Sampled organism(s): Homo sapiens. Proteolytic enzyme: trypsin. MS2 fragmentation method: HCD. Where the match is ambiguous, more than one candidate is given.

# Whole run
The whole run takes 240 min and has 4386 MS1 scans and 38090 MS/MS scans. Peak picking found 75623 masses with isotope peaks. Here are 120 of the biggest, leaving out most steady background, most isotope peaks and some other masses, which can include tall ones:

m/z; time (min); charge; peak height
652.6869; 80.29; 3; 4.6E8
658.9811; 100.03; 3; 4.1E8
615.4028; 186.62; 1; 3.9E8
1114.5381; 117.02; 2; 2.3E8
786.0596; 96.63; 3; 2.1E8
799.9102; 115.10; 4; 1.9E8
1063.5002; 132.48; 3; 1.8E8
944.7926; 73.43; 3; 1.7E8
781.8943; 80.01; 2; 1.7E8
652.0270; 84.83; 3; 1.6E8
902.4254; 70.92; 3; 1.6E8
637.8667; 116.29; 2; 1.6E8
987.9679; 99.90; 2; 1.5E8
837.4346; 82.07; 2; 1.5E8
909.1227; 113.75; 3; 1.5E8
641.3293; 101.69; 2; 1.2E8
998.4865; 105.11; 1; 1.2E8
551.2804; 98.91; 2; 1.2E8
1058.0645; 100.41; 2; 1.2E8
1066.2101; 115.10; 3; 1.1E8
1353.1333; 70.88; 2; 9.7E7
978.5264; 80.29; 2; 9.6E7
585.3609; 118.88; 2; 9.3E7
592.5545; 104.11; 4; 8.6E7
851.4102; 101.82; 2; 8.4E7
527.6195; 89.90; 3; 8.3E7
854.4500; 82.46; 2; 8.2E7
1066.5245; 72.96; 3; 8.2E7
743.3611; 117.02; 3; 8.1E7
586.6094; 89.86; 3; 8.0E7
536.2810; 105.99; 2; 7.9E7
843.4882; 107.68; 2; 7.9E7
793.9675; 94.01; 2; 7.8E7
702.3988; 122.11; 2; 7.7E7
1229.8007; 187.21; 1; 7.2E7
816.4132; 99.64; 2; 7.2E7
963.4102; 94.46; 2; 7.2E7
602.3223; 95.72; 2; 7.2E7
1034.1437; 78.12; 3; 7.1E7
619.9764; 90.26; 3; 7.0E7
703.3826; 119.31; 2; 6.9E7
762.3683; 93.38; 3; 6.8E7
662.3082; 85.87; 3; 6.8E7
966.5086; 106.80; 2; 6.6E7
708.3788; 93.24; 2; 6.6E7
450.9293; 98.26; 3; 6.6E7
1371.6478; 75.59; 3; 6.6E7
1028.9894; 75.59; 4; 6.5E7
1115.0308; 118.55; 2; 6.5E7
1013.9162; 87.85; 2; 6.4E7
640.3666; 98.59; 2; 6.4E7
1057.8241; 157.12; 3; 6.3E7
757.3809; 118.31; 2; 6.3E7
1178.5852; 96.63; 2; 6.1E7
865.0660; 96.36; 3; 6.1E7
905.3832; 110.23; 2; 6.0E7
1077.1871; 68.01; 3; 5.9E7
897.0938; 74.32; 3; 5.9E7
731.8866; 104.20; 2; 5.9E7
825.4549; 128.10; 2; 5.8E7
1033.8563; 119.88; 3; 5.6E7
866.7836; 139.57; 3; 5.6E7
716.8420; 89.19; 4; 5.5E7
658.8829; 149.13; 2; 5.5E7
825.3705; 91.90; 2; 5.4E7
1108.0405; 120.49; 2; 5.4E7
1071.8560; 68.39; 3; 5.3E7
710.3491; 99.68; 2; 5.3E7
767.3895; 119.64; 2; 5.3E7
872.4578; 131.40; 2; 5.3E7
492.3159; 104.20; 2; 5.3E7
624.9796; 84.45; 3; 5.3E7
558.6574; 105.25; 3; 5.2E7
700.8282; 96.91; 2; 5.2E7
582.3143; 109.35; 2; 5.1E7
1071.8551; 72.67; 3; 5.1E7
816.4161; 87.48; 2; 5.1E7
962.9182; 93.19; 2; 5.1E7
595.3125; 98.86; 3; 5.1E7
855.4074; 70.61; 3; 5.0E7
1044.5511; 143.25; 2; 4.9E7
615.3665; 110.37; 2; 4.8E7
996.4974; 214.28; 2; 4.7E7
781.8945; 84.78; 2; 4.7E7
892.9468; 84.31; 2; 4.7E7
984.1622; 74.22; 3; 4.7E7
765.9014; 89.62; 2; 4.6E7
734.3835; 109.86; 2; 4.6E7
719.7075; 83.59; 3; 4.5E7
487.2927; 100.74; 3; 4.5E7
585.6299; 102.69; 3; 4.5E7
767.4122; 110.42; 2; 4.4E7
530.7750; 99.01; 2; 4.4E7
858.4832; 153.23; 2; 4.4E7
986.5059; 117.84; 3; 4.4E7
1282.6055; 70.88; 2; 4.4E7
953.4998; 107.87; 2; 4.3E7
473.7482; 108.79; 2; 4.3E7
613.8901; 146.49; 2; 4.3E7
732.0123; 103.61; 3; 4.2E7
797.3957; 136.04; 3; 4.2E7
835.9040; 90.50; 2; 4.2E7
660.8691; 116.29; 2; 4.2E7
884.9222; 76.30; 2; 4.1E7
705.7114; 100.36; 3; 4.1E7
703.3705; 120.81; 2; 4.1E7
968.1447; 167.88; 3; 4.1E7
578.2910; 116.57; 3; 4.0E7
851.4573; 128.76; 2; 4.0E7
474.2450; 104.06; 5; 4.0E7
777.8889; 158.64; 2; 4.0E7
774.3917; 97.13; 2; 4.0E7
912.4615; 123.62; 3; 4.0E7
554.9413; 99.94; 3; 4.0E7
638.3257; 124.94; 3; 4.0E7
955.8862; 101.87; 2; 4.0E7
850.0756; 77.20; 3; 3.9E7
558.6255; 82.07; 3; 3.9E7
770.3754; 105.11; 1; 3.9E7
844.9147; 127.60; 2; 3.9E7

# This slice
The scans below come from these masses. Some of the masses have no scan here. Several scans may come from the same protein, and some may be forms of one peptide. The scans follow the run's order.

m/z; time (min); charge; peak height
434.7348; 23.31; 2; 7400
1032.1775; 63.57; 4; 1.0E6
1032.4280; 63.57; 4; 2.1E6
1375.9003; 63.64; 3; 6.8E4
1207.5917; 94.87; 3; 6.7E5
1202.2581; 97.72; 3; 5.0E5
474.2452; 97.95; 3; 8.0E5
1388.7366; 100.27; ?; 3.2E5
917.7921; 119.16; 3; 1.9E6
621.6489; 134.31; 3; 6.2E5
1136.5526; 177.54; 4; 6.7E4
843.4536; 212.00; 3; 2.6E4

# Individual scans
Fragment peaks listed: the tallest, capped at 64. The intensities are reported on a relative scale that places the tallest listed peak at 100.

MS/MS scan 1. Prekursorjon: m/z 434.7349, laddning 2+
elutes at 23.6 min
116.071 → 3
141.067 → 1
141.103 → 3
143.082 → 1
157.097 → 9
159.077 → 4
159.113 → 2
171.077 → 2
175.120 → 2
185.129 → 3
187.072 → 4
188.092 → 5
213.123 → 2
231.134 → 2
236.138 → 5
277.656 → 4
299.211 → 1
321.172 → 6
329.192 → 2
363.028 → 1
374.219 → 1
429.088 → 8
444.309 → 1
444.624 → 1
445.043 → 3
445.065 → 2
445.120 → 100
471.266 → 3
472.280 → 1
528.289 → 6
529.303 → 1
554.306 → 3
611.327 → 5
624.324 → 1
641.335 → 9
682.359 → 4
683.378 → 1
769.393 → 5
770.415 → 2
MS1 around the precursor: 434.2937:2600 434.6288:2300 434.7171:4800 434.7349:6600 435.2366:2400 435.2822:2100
Assigned peaks: {"y1": 175.120, "y4": 554.306, "y4²⁺": 277.656, "y5": 682.359, "y6": 769.393, "a2": 159.113}
Candidate: VSQHEIR
Conf.: fairly high
From: Fibrous sheath-interacting protein 2 (FSIP2, Q5CZC0)

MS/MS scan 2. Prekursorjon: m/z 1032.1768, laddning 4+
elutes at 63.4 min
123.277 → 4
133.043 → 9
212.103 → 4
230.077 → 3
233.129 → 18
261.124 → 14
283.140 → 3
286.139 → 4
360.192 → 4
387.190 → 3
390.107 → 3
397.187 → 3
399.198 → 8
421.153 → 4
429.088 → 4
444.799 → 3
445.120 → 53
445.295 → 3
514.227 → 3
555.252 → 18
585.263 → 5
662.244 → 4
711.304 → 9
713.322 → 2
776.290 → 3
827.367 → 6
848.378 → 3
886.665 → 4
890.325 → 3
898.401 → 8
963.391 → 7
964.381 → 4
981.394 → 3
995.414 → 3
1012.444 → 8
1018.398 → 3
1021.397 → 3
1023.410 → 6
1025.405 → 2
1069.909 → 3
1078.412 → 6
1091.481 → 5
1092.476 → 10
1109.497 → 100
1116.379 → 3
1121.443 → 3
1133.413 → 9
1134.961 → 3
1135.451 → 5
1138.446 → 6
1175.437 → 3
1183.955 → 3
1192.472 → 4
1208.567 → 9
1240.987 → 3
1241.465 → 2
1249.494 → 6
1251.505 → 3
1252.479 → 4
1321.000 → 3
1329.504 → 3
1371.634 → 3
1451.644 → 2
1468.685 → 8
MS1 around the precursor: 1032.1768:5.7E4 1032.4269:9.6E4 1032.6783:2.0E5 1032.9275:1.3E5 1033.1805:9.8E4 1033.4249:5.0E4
Assigned peaks: {"y3": 399.198, "y4": 514.227, "y5": 585.263, "y6": 713.322, "y7": 827.367, "y8": 898.401, "y9": 1012.444, "y10": 1109.497, "y10²⁺": 555.252, "y11": 1208.567, "y12": 1371.634, "y13": 1468.685, "b3": 286.139, "b4": 387.190, "b6": 662.244, "b7": 776.290, "b8": 890.325, "b9": 1018.398, "b10": 1133.413, "b17²⁺": 964.381, "b18²⁺": 1021.397, "b19²⁺": 1078.412, "b20²⁺": 1134.961, "b21²⁺": 1192.472, "b22²⁺": 1249.494, "b23²⁺": 1329.504, "y9-NH3": 995.414, "y10-H2O": 1091.481, "y10-NH3": 1092.476, "y13-NH3": 1451.644, "b10-NH3": 1116.379, "b19-NH3²⁺": 1069.909, "b21-NH3²⁺": 1183.955, "b22-NH3²⁺": 1240.987, "b23-NH3²⁺": 1321.000, "int PN": 212.103, "int DN": 230.077, "int PY-CO": 233.129, "int PY": 261.124, "int PNA": 283.140, "int PYV": 360.192, "int C(+57.02)DN": 390.107, "int PNAN": 397.187, "int C(+57.02)PY": 421.153, "immonium C(cam)": 133.043, "b20²⁺ isotope": 1135.451}
Candidate: IGDTC(+57.02)DNNQDIDEDGHQNNLDNC(+57.02)PYVPNANQADHDK
Conf.: high
From: Thrombospondin-1 (THBS1, P07996)

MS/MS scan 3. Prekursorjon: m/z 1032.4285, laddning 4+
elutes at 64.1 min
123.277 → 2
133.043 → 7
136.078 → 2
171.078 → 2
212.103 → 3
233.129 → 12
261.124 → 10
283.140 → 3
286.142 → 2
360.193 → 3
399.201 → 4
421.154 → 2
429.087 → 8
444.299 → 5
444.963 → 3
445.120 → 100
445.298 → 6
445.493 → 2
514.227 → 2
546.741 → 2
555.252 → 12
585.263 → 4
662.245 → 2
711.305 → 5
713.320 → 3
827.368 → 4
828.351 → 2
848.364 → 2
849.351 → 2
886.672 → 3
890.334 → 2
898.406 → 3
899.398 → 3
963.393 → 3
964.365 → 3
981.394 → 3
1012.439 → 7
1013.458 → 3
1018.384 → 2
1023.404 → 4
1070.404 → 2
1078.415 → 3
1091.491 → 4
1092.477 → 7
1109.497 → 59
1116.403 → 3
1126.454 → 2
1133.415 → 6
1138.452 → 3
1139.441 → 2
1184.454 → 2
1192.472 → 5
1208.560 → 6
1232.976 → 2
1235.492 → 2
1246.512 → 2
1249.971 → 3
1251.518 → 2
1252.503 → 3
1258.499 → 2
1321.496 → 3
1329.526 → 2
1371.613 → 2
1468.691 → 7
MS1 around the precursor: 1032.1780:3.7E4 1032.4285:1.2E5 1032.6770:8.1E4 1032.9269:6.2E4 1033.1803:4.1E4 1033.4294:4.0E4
Assigned peaks: {"y3": 399.201, "y4": 514.227, "y5": 585.263, "y6": 713.320, "y7": 827.368, "y8": 898.406, "y9": 1012.439, "y10": 1109.497, "y10²⁺": 555.252, "y11": 1208.560, "y12": 1371.613, "y13": 1468.691, "b3": 286.142, "b6": 662.245, "b8": 890.334, "b9": 1018.384, "b10": 1133.415, "b11": 1246.512, "b17²⁺": 964.365, "b19²⁺": 1078.415, "b21²⁺": 1192.472, "b23²⁺": 1329.526, "y10-H2O": 1091.491, "y10-NH3": 1092.477, "y10-NH3²⁺": 546.741, "y22-NH3²⁺": 1252.503, "b10-NH3": 1116.403, "b20-NH3²⁺": 1126.454, "int PN": 212.103, "int PY-CO": 233.129, "int PY": 261.124, "int PNA": 283.140, "int PYV": 360.193, "int C(+57.02)PY": 421.154, "immonium C(cam)": 133.043, "immonium Y": 136.078, "y8 isotope": 899.398, "y9 isotope": 1013.458}
Candidate: IGDTC(+57.02)DNNQDIDEDGHQNNLDNC(+57.02)PYVPNANQADHDK isolated at M+1
Conf.: fairly high
From: Thrombospondin-1 (THBS1, P07996)

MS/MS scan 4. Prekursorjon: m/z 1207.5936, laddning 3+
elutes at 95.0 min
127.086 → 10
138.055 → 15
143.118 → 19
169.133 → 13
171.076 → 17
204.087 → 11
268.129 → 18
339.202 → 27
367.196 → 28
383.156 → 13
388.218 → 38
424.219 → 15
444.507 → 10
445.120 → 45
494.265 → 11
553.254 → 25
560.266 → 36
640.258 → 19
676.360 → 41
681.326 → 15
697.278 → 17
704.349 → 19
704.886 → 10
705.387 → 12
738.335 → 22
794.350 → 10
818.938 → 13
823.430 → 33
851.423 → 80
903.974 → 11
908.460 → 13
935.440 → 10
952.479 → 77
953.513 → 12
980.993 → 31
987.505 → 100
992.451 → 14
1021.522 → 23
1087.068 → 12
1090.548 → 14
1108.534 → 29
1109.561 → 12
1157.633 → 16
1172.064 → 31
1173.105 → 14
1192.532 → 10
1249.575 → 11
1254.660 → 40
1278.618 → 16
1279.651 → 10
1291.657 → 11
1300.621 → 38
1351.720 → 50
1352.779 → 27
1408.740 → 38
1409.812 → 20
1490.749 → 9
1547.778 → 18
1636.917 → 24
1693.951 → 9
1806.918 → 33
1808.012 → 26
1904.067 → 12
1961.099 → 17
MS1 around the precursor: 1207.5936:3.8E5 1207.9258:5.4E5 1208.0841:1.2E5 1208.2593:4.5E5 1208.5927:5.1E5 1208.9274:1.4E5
Assigned peaks: no assignments
Candidate: not identified

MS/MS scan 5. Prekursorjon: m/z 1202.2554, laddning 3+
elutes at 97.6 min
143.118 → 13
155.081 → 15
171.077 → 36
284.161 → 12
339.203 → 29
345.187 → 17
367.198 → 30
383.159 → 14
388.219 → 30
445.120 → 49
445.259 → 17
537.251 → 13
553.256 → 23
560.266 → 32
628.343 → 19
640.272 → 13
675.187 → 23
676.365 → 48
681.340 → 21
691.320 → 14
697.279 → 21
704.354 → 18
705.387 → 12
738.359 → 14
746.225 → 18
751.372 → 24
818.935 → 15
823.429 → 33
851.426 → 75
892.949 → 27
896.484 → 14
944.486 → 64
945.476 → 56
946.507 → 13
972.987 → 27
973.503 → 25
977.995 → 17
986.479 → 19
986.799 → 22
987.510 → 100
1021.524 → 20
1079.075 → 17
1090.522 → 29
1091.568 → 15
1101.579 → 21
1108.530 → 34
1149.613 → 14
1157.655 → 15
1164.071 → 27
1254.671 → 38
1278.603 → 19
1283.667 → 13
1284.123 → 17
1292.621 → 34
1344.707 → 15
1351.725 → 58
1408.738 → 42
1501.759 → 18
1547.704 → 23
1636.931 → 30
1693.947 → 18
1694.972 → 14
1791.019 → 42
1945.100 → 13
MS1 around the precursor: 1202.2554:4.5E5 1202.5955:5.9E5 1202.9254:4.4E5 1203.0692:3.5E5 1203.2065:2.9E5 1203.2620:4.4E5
Assigned peaks: {"y4": 388.219, "y6": 560.266, "y13": 1254.671, "y14": 1351.725, "y14²⁺": 676.365, "y15": 1408.738, "y20²⁺": 944.486, "y21²⁺": 972.987, "y25²⁺": 1164.071, "y28²⁺": 1292.621, "b3": 284.161, "b9": 851.426, "b11": 1021.524, "y28-NH3²⁺": 1284.123, "a2": 143.118, "a9": 823.429, "int P(+15.99)GPV": 367.198, "int P(+15.99)GPD": 383.159, "int PPGPMG": 537.251, "int P(+15.99)GPVGE": 553.256, "y21²⁺ isotope": 973.503}
Candidate: GIP(+15.99)GPVGEQGLP(+15.99)GSP(+15.99)GPDGPPGPMGPP(+15.99)GLP(+15.99)GLKGDSGPK
Conf.: very low
Alternative assignments: GIP(+15.99)GPVGEQGLP(+15.99)GSP(+15.99)GPDGPPGPMGPPGLP(+15.99)GLKGDSGP(+15.99)K (very low)
The doubt is over which residue is modified.
From: Collagen alpha-1(V) chain (COL5A1, P20908), if the peptide is right

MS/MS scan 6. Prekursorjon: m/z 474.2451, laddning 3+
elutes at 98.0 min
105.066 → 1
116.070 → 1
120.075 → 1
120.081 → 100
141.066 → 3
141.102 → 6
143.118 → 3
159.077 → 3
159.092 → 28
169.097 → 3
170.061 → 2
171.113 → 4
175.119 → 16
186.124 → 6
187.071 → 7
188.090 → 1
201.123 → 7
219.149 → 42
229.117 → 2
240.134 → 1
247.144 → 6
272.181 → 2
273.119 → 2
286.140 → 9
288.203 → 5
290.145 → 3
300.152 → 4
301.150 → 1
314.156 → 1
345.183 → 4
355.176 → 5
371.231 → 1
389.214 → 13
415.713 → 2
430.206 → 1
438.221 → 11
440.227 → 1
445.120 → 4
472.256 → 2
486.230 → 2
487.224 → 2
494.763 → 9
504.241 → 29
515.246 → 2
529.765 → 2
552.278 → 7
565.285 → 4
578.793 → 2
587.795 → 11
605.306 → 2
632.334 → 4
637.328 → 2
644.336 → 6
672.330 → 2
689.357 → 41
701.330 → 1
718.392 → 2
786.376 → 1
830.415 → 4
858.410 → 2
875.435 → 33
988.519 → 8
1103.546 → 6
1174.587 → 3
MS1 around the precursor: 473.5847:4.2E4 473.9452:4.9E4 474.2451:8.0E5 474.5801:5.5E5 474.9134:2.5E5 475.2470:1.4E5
Assigned peaks: {"y1": 175.119, "b3²⁺": 159.092, "b8²⁺": 430.206, "b3-NH3": 300.152}
Candidate: KSTNNRASSASAAR
Conf.: low
From: Isoform 2 of Microtubule-associated protein 9 (MAP9, Q49MG5-2), if the peptide is right

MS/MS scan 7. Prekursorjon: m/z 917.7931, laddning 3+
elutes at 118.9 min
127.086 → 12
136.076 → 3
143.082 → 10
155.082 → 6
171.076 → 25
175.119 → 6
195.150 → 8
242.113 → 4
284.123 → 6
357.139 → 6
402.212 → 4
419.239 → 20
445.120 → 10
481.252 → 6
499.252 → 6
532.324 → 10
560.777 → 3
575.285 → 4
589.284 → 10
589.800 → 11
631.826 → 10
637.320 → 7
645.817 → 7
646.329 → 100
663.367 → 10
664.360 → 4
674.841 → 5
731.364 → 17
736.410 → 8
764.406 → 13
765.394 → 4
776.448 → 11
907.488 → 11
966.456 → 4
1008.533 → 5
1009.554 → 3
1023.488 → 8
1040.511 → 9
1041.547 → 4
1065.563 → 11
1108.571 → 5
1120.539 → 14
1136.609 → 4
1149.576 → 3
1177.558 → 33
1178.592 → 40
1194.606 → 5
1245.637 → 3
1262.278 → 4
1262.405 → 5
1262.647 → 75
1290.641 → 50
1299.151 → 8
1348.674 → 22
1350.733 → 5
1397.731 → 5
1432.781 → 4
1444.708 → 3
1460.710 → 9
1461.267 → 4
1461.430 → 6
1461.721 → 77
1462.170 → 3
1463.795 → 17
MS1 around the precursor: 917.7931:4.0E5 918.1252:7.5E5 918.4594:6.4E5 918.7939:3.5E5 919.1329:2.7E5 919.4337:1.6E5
Assigned peaks: {"y1": 175.119, "y3": 419.239, "y4": 532.324, "y5": 663.367, "y6": 776.448, "y7": 907.488, "y8": 1008.533, "y9": 1065.563, "y11²⁺": 646.329, "y12": 1348.674, "y12²⁺": 674.841, "y13": 1461.721, "y13²⁺": 731.364, "y25²⁺": 1299.151, "b2": 155.082, "b5": 481.252, "b8": 764.406, "b12": 1120.539, "b12²⁺": 560.777, "b13": 1177.558, "b13²⁺": 589.284, "b14": 1290.641, "b16": 1460.710, "y3-NH3": 402.212, "y13-NH3": 1444.708, "a2": 127.086, "a8": 736.410, "a13": 1149.576, "a14": 1262.647, "int P(+15.99)G-CO": 143.082, "int P(+15.99)G": 171.076, "int P(+15.99)GA": 242.113, "int P(+15.99)GP(+15.99)": 284.123, "int P(+15.99)GAD": 357.139, "y5 isotope": 664.360}
Candidate: GPP(+15.99)GRP(+15.99)GLP(+15.99)GADGLP(+15.99)GP(+15.99)P(+15.99)GTMLMLPFR
Conf.: medium
From: Collagen alpha-1(V) chain (COL5A1, P20908) (or a close relative), if the peptide is right

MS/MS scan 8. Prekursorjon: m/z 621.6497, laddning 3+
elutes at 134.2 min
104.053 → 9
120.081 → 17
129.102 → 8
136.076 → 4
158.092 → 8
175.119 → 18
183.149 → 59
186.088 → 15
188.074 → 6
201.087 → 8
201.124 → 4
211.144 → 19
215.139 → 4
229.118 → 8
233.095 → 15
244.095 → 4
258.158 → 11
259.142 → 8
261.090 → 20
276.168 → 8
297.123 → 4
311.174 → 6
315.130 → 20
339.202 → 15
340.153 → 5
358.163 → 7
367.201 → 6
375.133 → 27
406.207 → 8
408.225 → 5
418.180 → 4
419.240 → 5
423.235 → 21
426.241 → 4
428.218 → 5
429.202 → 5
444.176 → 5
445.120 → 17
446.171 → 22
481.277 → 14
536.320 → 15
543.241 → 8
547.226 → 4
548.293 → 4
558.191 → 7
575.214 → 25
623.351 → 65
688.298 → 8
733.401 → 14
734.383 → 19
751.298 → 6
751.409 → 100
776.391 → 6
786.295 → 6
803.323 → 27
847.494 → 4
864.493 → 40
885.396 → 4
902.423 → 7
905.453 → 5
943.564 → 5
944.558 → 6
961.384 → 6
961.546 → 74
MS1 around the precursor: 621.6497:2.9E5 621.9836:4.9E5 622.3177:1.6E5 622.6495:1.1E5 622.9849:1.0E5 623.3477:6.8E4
Assigned peaks: no assignments
Candidate: unidentified

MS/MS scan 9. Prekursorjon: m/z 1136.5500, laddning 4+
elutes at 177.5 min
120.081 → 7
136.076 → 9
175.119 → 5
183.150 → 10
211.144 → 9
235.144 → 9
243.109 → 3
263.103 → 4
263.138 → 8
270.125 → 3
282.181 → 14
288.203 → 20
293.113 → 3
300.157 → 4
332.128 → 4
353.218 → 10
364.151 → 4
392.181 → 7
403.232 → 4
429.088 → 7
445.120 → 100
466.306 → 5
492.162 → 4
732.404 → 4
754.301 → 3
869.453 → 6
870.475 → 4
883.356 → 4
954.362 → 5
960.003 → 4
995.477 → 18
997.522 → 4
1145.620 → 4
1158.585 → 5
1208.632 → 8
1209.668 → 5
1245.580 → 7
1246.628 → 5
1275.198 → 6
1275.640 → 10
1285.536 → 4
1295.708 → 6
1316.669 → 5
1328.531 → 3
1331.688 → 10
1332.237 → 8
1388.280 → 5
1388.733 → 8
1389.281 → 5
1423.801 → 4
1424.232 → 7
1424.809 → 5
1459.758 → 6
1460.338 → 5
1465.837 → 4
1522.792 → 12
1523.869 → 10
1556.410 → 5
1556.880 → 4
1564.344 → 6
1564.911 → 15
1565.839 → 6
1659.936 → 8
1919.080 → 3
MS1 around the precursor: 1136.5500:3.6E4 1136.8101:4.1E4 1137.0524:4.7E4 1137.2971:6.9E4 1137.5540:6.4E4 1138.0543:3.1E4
Assigned peaks: {"y1": 175.119, "y2": 288.203, "y3": 403.232, "y6": 732.404, "y7": 869.453, "y10": 1208.632, "y11": 1295.708, "y14": 1522.792, "y17²⁺": 960.003, "y23²⁺": 1331.688, "y28²⁺": 1564.344, "b2": 263.138, "b3": 392.181, "b6": 754.301, "b7": 883.356, "b8": 954.362, "y20-NH3²⁺": 1145.620, "b11-H2O": 1285.536, "a2": 235.144, "int PLA": 282.181, "int MEA": 332.128, "int PLAA": 353.218, "int YEA": 364.151, "int PLAAL": 466.306, "int EAC(+57.02)M": 492.162, "immonium F": 120.081, "immonium Y": 136.076}
Candidate: VYEAC(+57.02)MEAFDSLPLAALLNQQFLC(+57.02)VHGGLSPEIHTLDDIR
Conf.: fairly high
From: Serine/threonine-protein phosphatase 2B catalytic subunit beta isoform (PPP3CB, P16298)

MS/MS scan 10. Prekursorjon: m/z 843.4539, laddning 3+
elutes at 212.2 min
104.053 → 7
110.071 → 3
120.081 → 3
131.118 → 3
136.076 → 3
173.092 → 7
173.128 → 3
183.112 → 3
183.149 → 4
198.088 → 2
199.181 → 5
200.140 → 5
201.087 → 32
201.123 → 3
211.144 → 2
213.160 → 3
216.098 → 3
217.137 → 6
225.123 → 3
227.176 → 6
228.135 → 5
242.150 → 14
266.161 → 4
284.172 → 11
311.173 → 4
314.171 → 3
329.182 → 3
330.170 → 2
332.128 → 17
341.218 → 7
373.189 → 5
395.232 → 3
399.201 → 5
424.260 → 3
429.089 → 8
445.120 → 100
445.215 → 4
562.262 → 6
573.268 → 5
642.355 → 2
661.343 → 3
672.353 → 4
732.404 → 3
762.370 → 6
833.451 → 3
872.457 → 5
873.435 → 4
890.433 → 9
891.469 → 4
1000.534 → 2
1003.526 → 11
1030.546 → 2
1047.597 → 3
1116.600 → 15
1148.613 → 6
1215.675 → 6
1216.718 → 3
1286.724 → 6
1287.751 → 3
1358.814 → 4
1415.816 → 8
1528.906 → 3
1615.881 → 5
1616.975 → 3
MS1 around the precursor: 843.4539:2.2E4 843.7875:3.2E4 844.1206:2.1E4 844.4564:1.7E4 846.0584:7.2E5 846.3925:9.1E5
Assigned peaks: {"b3²⁺": 173.092, "b8": 872.457, "b9": 1000.534, "b6-H2O²⁺": 314.171}
Candidate: RSTSVNLNQASGAVGSAKSLPEINK
Conf.: low
From: HEAT repeat-containing protein 5B (HEATR5B, Q9P2D3), if the peptide is right

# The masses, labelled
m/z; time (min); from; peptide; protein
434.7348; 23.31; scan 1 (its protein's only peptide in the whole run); VSQHEIR; FSIP2 (rests on one peptide)
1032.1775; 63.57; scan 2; IGDTC(+57.02)DNNQDIDEDGHQNNLDNC(+57.02)PYVPNANQADHDK; THBS1
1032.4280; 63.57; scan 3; IGDTC(+57.02)DNNQDIDEDGHQNNLDNC(+57.02)PYVPNANQADHDK isolated at M+1; THBS1
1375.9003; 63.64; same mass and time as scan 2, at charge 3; IGDTC(+57.02)DNNQDIDEDGHQNNLDNC(+57.02)PYVPNANQADHDK; THBS1
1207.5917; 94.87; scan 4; unlabelled; -
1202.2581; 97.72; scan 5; GIP(+15.99)GPVGEQGLP(+15.99)GSP(+15.99)GPDGPPGPMGPP(+15.99)GLP(+15.99)GLKGDSGPK (only a guess); COL5A1, if the peptide is right
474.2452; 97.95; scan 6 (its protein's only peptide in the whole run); KSTNNRASSASAAR (uncertain); MAP9, if the peptide is right (rests on one peptide)
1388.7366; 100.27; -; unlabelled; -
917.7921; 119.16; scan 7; GPP(+15.99)GRP(+15.99)GLP(+15.99)GADGLP(+15.99)GP(+15.99)P(+15.99)GTMLMLPFR (uncertain); COL5A1 (or a close relative), if the peptide is right
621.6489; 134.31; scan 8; unlabelled; -
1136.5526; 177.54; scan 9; VYEAC(+57.02)MEAFDSLPLAALLNQQFLC(+57.02)VHGGLSPEIHTLDDIR; PPP3CB
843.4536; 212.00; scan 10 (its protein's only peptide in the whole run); RSTSVNLNQASGAVGSAKSLPEINK (uncertain); HEATR5B, if the peptide is right (rests on one peptide)